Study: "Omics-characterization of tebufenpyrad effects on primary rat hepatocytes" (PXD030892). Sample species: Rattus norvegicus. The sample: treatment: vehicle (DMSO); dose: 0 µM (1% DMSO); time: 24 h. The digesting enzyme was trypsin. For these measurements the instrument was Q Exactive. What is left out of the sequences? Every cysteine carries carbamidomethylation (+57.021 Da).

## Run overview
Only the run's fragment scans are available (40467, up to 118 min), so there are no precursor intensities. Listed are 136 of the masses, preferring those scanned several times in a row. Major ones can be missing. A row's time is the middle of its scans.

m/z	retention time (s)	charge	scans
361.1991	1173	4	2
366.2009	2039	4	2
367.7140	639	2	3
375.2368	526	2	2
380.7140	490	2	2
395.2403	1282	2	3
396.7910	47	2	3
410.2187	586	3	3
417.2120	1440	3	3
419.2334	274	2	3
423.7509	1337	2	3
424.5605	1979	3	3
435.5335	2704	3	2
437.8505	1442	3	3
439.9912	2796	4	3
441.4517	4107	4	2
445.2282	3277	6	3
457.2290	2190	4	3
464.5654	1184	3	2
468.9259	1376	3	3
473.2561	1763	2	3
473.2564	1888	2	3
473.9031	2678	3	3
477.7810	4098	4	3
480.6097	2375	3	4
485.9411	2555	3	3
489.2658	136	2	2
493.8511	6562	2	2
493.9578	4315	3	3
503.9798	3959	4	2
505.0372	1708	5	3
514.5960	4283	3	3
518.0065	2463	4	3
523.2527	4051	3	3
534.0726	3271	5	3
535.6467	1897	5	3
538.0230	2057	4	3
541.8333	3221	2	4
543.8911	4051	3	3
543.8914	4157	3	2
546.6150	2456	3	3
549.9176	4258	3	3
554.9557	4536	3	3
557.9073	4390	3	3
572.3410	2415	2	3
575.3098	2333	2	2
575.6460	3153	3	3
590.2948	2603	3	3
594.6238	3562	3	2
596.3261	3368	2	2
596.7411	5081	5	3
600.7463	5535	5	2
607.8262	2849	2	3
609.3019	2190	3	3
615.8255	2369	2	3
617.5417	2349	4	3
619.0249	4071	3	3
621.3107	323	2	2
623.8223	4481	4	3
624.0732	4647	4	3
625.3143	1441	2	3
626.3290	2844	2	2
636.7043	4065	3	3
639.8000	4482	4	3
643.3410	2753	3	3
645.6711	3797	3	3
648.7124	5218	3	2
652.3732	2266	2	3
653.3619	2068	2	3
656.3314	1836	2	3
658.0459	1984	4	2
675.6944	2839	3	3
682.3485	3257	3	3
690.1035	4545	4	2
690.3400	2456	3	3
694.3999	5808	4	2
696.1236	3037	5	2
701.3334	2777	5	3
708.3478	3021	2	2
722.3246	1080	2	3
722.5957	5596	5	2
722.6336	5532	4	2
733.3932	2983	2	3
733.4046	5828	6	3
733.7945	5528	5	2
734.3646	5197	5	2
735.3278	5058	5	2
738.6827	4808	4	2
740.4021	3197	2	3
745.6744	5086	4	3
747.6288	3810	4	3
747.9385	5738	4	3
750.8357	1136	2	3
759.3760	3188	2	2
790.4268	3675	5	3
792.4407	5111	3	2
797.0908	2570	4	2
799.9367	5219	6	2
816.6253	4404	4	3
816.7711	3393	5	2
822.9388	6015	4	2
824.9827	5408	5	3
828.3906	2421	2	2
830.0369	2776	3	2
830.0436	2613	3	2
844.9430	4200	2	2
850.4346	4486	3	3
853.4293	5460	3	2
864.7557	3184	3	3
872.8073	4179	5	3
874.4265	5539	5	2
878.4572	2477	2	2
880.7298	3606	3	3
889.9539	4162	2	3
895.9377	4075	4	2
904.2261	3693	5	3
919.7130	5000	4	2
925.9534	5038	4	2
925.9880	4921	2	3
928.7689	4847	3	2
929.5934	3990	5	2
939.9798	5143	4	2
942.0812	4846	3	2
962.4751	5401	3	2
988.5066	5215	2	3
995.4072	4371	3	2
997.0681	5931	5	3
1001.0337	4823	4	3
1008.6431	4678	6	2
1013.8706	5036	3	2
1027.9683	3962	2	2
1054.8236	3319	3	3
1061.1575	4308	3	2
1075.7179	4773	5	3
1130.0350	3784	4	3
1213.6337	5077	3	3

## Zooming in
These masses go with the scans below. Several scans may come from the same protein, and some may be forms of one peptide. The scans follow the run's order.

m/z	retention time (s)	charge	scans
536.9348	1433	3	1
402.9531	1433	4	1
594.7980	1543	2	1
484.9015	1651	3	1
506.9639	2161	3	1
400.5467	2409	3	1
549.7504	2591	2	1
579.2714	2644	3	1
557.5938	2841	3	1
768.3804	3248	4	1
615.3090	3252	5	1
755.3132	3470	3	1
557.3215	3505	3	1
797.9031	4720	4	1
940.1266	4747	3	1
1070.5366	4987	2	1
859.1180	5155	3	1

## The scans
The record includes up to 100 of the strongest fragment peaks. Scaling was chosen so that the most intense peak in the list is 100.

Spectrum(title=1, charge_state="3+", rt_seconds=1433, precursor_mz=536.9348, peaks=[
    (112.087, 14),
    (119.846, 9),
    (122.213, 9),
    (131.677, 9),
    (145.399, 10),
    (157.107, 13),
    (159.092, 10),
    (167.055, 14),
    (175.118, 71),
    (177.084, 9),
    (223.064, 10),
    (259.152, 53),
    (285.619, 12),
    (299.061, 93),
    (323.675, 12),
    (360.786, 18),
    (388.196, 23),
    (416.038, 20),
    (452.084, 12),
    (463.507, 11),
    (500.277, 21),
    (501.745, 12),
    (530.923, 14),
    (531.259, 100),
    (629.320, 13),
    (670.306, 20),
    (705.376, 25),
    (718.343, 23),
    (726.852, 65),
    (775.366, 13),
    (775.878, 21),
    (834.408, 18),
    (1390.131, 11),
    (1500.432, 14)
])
Ions assigned:
mz,ion
175.118,y1 +R
259.152,y3++ +WR
323.675,y4++ +E
388.196,y5++ +E
670.306,y10++
726.852,y11++ +L
705.376,b6
834.408,b7 +E
157.107,y1-H2O
500.277,y3-NH3
629.320,y4-NH3
718.343,y11-NH3++
530.923,precursor-H2O+++
531.259,precursor-NH3+++
112.087,imm R-NH3
159.092,imm W
Candidate peptides:
* RLYGTNEEEWRR (99%)

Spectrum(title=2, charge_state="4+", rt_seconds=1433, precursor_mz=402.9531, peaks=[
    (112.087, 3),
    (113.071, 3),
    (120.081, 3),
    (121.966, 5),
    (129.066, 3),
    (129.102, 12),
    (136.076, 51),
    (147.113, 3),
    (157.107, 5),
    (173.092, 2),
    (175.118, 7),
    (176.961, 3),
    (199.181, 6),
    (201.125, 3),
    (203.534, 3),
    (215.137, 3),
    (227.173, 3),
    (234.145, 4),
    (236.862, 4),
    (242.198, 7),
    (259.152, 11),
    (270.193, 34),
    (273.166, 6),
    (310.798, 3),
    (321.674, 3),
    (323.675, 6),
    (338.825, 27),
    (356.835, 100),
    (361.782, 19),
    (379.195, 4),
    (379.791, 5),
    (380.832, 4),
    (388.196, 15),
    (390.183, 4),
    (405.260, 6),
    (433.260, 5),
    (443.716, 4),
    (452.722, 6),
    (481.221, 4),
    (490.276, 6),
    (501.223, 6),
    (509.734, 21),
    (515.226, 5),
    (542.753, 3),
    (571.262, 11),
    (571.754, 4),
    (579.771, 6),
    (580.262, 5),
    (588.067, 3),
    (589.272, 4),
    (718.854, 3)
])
Same neutral mass as scan 1, at another charge and at about the same time. Recurring here: scan 1's y1, y3++, y4++ and y5++.
Ions assigned:
mz,ion
175.118,y1 +R
259.152,y3++ +WR
323.675,y4++ +E
388.196,y5++ +E
452.722,y6++ +E
509.734,y7++ +N
270.193,b2 +RL
433.260,b3 +Y
490.276,b4 +G
157.107,y1-H2O
379.195,y5-H2O++
443.716,y6-H2O++
501.223,y7-NH3++
579.771,y9-H2O++
580.262,y9-NH3++
242.198,a2
405.260,a3
112.087,imm R-NH3
136.076,imm Y
Candidate peptides:
* RLYGTNEEEWRR (99%)

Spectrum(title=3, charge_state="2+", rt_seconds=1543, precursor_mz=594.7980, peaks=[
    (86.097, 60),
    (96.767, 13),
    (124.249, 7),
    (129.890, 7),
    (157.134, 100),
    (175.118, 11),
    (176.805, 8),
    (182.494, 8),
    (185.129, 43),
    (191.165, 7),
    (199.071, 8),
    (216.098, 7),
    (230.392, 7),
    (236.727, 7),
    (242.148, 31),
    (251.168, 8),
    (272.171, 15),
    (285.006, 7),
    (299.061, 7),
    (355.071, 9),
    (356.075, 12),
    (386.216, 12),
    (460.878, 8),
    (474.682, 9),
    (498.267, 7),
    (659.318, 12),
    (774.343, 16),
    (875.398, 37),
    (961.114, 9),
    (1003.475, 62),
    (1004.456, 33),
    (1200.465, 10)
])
Ions assigned: no assignments
Candidate peptides: unknown

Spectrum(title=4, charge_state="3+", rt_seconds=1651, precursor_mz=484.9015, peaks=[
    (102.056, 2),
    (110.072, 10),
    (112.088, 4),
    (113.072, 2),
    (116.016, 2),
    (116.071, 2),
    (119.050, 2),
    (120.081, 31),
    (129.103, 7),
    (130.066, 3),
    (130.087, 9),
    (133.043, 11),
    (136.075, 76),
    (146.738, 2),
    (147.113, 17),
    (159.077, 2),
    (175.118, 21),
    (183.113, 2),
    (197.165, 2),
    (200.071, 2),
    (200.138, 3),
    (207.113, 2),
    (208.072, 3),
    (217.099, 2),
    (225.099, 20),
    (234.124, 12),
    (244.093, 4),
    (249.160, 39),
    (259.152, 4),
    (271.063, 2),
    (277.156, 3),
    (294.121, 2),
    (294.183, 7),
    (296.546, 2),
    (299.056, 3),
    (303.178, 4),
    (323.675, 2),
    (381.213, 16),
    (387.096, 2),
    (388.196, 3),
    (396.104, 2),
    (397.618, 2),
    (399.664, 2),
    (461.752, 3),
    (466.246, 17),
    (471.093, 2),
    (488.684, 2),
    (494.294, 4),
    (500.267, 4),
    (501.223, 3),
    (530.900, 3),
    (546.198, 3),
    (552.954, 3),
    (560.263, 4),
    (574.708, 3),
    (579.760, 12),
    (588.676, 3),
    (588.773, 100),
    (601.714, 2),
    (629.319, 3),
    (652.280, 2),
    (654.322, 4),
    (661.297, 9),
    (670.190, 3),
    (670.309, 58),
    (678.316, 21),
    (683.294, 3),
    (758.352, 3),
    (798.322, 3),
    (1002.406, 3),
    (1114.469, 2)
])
Compared with scan 1, this peptide measures about 156.10 Da lighter. The peaks in common include that scan's y1, y3++, y4++, y5++ and y10++. Moved by the same mass: that scan's b7 to 678.316 (b6 here).
Ions assigned:
mz,ion
175.118,y1 +R
259.152,y3++ +WR
323.675,y4++ +E
388.196,y5++ +E
560.263,y8++ +TNE
588.773,y9++ +G
670.309,y10++ +Y
277.156,b2 +LY
678.316,b6
500.267,y3-NH3
629.319,y4-NH3
758.352,y5-NH3
501.223,y7-NH3++
579.760,y9-H2O++
661.297,y10-H2O++
249.160,a2
159.077,internal-GT
244.093,internal-NE
102.056,imm E
112.088,imm R-NH3
136.075,imm Y
Candidate peptides:
* LYGTNEEEWRR (99%)

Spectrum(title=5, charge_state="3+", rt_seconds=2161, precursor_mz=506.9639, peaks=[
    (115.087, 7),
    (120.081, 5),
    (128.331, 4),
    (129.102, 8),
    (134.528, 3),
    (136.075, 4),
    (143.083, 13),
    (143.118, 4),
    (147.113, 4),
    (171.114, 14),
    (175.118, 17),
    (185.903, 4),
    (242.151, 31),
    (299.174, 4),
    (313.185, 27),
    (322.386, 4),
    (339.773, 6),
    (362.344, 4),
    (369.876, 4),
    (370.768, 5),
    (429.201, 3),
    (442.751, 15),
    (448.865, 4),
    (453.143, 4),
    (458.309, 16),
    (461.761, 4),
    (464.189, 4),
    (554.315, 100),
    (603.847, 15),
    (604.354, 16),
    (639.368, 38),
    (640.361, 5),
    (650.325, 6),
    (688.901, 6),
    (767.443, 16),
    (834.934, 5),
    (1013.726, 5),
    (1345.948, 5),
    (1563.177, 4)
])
Ions assigned:
mz,ion
175.118,y1 +R
458.309,y4 +AVL
767.443,y7 +PPD
554.315,y10++ +PSR
603.847,y11++ +V
639.368,y12++ +A
688.901,y13++ +V
143.083,b2 +AA
242.151,b3 +V
313.185,b4 +A
115.087,a2
143.118,internal-AV-CO
171.114,internal-AV
650.325,internal-PSRPPD
604.354,y11++ iso1
Candidate peptides:
* AAVAVPSRPPDAVLR (99%)

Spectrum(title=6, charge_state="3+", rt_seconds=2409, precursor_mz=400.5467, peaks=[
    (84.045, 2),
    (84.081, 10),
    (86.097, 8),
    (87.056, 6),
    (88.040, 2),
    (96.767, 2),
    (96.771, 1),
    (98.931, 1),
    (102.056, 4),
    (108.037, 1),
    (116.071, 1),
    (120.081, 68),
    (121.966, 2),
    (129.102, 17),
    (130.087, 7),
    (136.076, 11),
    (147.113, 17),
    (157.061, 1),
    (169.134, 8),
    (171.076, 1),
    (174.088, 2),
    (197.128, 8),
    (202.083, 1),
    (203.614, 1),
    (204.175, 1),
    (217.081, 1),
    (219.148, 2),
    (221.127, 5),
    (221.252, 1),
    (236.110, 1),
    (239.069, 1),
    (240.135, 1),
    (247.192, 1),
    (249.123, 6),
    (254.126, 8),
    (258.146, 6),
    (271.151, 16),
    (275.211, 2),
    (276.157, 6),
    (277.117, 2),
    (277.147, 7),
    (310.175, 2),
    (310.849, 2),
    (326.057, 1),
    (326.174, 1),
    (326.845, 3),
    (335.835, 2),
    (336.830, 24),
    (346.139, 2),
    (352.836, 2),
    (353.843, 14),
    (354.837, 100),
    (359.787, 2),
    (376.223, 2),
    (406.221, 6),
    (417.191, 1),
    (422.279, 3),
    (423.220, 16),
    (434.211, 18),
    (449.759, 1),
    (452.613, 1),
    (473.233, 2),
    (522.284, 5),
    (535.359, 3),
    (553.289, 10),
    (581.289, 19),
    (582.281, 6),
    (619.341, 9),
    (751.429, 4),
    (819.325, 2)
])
Ions assigned:
mz,ion
147.113,y1 +K
276.157,y2 +E
423.220,y3 +F
522.284,y4 +V
619.341,y5 +P
310.175,y5++
271.151,b2 +NR
434.211,b3 +Y
581.289,b4 +F
129.102,y1-H2O
130.087,y1-NH3
258.146,y2-H2O
254.126,b2-NH3
417.191,b3-NH3
87.056,a1
406.221,a3
553.289,a4
169.134,internal-PV-CO
197.128,internal-PV
249.123,internal-FE-CO
277.117,internal-FE
84.045,imm E-H2O
84.081,imm K-NH3
102.056,imm E
120.081,imm F
136.076,imm Y
Candidate peptides:
* NRYFPVFEK (99%)

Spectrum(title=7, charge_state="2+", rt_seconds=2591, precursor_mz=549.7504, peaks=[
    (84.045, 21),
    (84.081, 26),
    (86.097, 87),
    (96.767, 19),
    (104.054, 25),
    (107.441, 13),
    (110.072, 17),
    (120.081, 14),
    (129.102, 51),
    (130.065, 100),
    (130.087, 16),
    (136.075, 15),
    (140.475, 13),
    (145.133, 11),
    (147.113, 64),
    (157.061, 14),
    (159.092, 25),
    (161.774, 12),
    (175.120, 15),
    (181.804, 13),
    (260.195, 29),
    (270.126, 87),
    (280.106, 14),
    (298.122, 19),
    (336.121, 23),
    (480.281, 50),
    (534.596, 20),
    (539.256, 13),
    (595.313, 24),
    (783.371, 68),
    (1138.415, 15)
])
Ions assigned:
mz,ion
147.113,y1 +K
260.195,y2 +I
480.281,y4 +GY
595.313,y5 +D
783.371,y7 +GM
129.102,y1-H2O
130.087,y1-NH3
298.122,b2-H2O
336.121,internal-DGY
84.045,imm E-H2O
84.081,imm K-NH3
86.097,imm L/I
104.054,imm M
136.075,imm Y
159.092,imm W
Candidate peptides:
* EWGMDGYIK (99%)

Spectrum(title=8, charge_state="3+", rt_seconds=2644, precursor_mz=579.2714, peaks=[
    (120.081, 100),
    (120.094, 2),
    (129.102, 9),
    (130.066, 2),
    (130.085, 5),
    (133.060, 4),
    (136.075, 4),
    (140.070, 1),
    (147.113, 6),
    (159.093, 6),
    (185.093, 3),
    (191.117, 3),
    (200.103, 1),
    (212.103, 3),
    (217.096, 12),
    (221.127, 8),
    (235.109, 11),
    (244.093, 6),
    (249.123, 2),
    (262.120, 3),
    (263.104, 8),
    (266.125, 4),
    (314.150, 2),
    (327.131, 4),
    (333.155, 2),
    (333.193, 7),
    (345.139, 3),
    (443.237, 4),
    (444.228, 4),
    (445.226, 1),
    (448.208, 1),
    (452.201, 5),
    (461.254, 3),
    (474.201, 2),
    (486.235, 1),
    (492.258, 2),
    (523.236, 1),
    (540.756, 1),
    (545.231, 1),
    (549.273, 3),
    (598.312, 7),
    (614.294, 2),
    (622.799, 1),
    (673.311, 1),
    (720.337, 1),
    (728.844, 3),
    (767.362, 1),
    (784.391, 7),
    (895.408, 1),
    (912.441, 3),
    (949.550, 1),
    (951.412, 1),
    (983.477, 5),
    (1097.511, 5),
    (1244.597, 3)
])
Ions assigned:
mz,ion
147.113,y1 +K
333.193,y2 +W
461.254,y3 +Q
598.312,y4 +H
784.391,y5 +W
912.441,y6 +Q
983.477,y7 +A
1097.511,y8 +N
549.273,y8++
1244.597,y9 +F
622.799,y9++
263.104,b2 +FD
129.102,y1-H2O
130.085,y1-NH3
443.237,y3-H2O
444.228,y3-NH3
767.362,y5-NH3
895.408,y6-NH3
448.208,y6-NH3++
540.756,y8-NH3++
614.294,y9-NH3++
728.844,y11-NH3++
474.201,b4-H2O
235.109,a2
200.103,internal-AQ
221.127,internal-TF-CO
244.093,internal-DQ
249.123,internal-TF
262.120,internal-FN
266.125,internal-HQ
327.131,internal-DQT-H2O
333.155,internal-FNA
345.139,internal-DQT
452.201,internal-QWH
120.081,imm F
159.093,imm W
Candidate peptides:
* FDQTFNAQWHQWK (99%)

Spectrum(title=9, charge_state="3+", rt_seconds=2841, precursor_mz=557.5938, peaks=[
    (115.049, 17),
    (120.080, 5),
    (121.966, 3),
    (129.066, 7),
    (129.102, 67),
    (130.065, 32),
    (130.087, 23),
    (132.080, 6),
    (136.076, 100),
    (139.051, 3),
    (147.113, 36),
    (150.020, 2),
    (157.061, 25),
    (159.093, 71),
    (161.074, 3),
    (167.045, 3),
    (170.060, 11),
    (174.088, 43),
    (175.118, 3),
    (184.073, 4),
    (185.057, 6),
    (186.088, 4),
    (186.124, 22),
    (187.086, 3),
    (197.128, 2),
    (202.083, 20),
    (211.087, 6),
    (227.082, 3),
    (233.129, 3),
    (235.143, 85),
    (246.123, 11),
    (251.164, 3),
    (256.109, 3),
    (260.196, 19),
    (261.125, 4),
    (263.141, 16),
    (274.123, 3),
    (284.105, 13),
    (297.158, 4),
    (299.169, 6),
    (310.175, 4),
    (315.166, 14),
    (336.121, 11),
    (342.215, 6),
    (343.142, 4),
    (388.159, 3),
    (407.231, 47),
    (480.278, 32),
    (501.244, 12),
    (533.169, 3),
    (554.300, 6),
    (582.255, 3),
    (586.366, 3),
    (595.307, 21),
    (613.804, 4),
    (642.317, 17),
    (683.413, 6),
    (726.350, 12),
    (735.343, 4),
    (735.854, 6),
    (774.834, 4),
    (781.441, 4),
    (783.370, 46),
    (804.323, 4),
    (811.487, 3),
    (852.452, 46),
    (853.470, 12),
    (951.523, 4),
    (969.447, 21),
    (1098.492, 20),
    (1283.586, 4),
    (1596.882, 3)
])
Compared with scan 7, this peptide measures about 572.27 Da heavier. The peaks in common include scan 7's y1, y2, y4, y5 and y7.
Ions assigned:
mz,ion
147.113,y1 +K
260.196,y2 +I
480.278,y4 +GY
595.307,y5 +D
726.350,y6 +M
783.370,y7 +G
969.447,y8 +W
1098.492,y9 +E
613.804,y10++ +K
1283.586,y11 +G
642.317,y11++
735.343,y12++ +W
202.083,b2 +NS
388.159,b3 +W
129.102,y1-H2O
130.087,y1-NH3
184.073,b2-H2O
185.057,b2-NH3
174.088,a2
186.124,internal-GK
297.158,internal-GKE-H2O
315.166,internal-GKE
336.121,internal-DGY
501.244,internal-WGKE
136.076,imm Y
159.093,imm W
Candidate peptides:
* NSWGKEWGMDGYIK (99%)

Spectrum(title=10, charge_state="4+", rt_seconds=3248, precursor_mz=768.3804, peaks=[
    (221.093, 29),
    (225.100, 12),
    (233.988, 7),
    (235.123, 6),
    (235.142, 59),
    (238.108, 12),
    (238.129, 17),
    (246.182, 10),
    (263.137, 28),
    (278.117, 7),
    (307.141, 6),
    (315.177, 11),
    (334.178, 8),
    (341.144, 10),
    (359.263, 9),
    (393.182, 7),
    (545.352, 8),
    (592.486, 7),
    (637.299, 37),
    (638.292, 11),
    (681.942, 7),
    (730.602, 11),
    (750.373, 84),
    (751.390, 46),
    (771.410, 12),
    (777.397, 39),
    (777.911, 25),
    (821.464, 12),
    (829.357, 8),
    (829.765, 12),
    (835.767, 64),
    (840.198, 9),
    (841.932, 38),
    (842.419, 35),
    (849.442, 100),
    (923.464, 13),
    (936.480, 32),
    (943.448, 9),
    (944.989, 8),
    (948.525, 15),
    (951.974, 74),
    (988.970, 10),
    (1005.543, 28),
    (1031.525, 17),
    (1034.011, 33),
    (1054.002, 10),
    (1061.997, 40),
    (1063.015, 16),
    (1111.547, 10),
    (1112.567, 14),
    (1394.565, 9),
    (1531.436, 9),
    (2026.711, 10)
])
Ions assigned:
mz,ion
246.182,y2 +VK
359.263,y3 +L
545.352,y4 +W
777.397,y13++
841.932,y14++ +E
923.464,y15++ +Y
951.974,y16++ +G
1061.997,y18++ +GY
1111.547,y19++ +V
637.299,b6
750.373,b7 +L
849.442,b8 +V
948.525,b9 +V
1005.543,b10 +G
943.448,y16-NH3++
221.093,internal-GY
278.117,internal-GYG
Candidate peptides:
* DLDHGVLVVGYGYEGTDSNKDKYWLVK (90%)

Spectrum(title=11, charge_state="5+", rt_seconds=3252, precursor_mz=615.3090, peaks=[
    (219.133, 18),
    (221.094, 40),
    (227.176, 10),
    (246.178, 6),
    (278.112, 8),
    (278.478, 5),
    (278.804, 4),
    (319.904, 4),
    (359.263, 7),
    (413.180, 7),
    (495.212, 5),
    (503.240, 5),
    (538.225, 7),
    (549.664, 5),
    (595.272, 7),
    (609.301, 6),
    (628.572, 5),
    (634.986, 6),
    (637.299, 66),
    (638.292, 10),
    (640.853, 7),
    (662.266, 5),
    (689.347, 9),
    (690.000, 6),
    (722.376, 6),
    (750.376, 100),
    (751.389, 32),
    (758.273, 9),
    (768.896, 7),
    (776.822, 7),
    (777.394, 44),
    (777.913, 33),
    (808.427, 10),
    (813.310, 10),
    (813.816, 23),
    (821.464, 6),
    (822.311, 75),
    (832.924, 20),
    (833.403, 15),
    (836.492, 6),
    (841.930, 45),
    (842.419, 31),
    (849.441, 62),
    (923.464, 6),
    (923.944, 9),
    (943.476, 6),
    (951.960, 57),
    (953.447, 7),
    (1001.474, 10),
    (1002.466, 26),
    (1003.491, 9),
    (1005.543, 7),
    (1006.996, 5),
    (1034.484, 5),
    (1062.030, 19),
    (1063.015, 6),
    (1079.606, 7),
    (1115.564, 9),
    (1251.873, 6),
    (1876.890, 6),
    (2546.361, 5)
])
Ions assigned:
mz,ion
246.178,y2 +VK
359.263,y3 +L
836.492,y6 +KYW
1079.606,y8 +KD
640.853,y10++ +SN
777.394,y13++ +GTD
841.930,y14++ +E
923.464,y15++ +Y
951.960,y16++ +G
634.986,y16+++
689.347,y17+++ +Y
538.225,b5
637.299,b6 +V
750.376,b7 +L
849.441,b8 +V
1005.543,b10 +VG
768.896,y13-NH3++
832.924,y14-H2O++
833.403,y14-NH3++
609.301,a6
221.094,internal-GY
278.112,internal-GYG
Candidate peptides:
* DLDHGVLVVGYGYEGTDSNKDKYWLVK selected as M+2 (99%)

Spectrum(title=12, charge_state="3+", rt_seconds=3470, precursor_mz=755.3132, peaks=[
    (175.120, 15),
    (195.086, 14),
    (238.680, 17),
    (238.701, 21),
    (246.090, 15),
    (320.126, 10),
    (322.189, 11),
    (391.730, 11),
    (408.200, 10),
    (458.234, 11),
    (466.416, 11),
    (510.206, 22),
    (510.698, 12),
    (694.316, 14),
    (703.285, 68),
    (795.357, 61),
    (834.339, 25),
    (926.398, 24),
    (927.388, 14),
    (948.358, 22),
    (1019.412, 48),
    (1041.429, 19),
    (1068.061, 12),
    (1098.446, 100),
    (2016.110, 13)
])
Ions assigned:
mz,ion
175.120,y1 +R
322.189,y2 +F
694.316,y5 +NEE
795.357,y6 +T
926.398,y7 +M
1041.429,y8 +D
1098.446,y9 +G
195.086,b2 +HG
703.285,b6
834.339,b7 +M
948.358,b8 +N
1019.412,b9 +A
510.206,b9++
246.090,internal-MN
Candidate peptides:
* HGFTMEMNAFGDMTNEEFR (99%)

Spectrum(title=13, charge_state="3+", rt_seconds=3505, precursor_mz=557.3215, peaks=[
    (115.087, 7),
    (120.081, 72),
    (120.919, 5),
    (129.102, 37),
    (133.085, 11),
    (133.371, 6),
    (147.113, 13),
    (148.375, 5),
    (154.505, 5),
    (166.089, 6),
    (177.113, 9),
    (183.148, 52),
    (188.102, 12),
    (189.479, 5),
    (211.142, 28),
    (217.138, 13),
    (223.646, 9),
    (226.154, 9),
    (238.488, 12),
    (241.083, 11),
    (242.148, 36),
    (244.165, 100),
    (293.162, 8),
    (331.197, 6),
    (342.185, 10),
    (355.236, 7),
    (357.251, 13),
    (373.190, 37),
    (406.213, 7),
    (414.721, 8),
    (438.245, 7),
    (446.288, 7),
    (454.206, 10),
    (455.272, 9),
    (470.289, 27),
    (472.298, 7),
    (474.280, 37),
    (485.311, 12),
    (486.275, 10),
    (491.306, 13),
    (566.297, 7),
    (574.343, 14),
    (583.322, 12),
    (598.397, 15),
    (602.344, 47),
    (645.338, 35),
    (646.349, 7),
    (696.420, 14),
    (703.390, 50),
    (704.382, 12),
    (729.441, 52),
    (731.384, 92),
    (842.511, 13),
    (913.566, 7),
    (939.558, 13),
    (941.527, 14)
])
Ions assigned:
mz,ion
147.113,y1 +K
244.165,y2 +P
357.251,y3 +I
485.311,y4 +Q
598.397,y5 +L
729.441,y6 +M
842.511,y7 +L
939.558,y8 +P
470.289,y8++
474.280,b4
602.344,b5 +Q
731.384,b6 +E
414.721,b7++ +P
941.527,b8 +L
129.102,y1-H2O
226.154,y2-H2O
293.162,b5-NH3++
406.213,b7-NH3++
446.288,a4
574.343,a5
703.390,a6
183.148,internal-PL-CO
211.142,internal-PL
242.148,internal-LQ
342.185,internal-PLM
355.236,internal-LQI
373.190,internal-MLQ
455.272,internal-PLML
486.275,internal-LMLQ
120.081,imm F
Candidate peptides:
* GRLFQEPLMLQIPK (99%)

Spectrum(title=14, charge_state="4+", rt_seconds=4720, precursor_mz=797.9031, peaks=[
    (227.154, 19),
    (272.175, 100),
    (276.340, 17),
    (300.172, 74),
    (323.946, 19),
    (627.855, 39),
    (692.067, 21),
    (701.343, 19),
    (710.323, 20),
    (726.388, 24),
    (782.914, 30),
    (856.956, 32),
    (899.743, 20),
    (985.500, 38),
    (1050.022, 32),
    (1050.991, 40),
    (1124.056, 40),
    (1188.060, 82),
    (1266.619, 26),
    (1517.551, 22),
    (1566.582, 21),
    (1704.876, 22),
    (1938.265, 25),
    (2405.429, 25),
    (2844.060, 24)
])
Ions assigned:
mz,ion
726.388,y11++
782.914,y12++ +L
985.500,y15++ +EEF
1050.022,y16++ +E
1188.060,y18++ +EF
300.172,b2 +WL
272.175,a2
Candidate peptides:
* WLLATAGVEFEEEFLETREQYEKLQK selected as M+2 (60%)

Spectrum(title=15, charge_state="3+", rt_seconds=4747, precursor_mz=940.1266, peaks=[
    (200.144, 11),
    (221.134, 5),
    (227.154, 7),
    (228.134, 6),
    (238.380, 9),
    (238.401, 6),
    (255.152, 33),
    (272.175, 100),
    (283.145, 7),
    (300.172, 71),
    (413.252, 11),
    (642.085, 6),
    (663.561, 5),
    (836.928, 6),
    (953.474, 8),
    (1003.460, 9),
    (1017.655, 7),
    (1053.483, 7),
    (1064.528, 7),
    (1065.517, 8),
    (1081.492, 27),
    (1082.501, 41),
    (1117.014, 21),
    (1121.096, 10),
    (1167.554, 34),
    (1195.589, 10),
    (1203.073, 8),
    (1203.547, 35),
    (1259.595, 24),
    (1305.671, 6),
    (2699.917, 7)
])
Ions assigned:
mz,ion
953.474,y7
1082.501,y8 +E
1195.589,y9 +L
1003.460,y15++
1081.492,y17++ +GV
1117.014,y18++ +A
1167.554,y19++ +T
1203.073,y20++ +A
1259.595,y21++ +L
300.172,b2 +WL
413.252,b3 +L
272.175,a2
228.134,internal-AGV
Candidate peptides:
* WLLATAGVEFEEEFLETREQYEK selected as M+1 (90%)

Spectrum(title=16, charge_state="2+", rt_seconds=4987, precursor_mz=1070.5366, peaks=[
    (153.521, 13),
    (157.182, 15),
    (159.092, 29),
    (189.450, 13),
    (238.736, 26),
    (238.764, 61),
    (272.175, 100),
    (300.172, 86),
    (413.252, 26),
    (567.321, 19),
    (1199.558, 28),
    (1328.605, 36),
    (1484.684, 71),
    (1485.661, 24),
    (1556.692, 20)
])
Ions assigned:
mz,ion
1199.558,y9
1328.605,y10 +E
1484.684,y12 +GV
300.172,b2 +WL
413.252,b3 +L
567.321,b5-H2O
272.175,a2
159.092,imm W
Candidate peptides:
* WLLATAGVEFEEEFLETR (90%)

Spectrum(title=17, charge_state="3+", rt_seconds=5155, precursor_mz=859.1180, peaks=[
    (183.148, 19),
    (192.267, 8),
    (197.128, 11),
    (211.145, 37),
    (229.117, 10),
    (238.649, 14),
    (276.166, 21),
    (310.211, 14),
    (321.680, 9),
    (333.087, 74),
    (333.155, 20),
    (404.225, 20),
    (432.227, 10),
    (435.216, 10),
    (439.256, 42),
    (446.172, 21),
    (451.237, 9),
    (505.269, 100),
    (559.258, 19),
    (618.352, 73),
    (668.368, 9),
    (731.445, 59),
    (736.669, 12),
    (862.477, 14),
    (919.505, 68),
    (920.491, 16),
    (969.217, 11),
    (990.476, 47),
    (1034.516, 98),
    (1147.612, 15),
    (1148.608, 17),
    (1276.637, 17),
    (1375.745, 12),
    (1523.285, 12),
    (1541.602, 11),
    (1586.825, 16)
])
Ions assigned:
mz,ion
276.166,y2 +TR
404.225,y3 +Q
505.269,y4 +T
618.352,y5 +L
731.445,y6 +L
862.477,y7 +M
919.505,y8 +G
1034.516,y9 +D
1147.612,y10 +I
1276.637,y11 +E
1375.745,y12 +V
333.087,b3 +DGC
446.172,b4 +L
559.258,b5 +L
990.476,b9
183.148,internal-PL-CO
197.128,internal-VP
211.145,internal-PL
229.117,internal-VE
310.211,internal-VPL
333.155,internal-FGQ
432.227,internal-FGQV
439.256,internal-PLVE
1148.608,y10 iso1
Candidate peptides:
* DGCLLFGQVPLVEIDGMLLTQTR (99%)

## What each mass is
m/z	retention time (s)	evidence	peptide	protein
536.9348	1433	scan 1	RLYGTNEEEWRR	Ctsl
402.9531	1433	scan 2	RLYGTNEEEWRR	Ctsl
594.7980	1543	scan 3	unknown	-
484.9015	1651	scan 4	LYGTNEEEWRR	Ctsl
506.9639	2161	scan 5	AAVAVPSRPPDAVLR	Hsd17b4
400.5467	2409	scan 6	NRYFPVFEK	Gsta4
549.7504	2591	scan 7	EWGMDGYIK	Ctsl
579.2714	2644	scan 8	FDQTFNAQWHQWK	Ctsl
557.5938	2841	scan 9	NSWGKEWGMDGYIK	Ctsl
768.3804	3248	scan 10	DLDHGVLVVGYGYEGTDSNKDKYWLVK	Ctsl
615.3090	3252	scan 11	DLDHGVLVVGYGYEGTDSNKDKYWLVK selected as M+2	Ctsl
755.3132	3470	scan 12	HGFTMEMNAFGDMTNEEFR	Ctsl
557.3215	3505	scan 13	GRLFQEPLMLQIPK	Ctsl
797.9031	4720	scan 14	WLLATAGVEFEEEFLETREQYEKLQK selected as M+2 (uncertain)	Gsta4, if the peptide is right
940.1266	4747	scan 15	WLLATAGVEFEEEFLETREQYEK selected as M+1	Gsta4
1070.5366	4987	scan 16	WLLATAGVEFEEEFLETR	Gsta4
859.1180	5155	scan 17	DGCLLFGQVPLVEIDGMLLTQTR	Gsta4

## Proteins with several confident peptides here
- Scans 1, 2, 4, 7, 8, 9, 10, 11, 12 and 13: 8 peptides of Procathepsin L (Ctsl, P07154). These scans cover residues 21-33, 38-49, 71-89, 103-116 and 273-313 of its 334 residues.
- Scans 6, 15, 16 and 17: 4 peptides of Glutathione S-transferase alpha-4 (Gsta4, P14942). These scans cover residues 21-43, 47-69 and 130-138 of its 222 residues. Scan 14 may belong here too.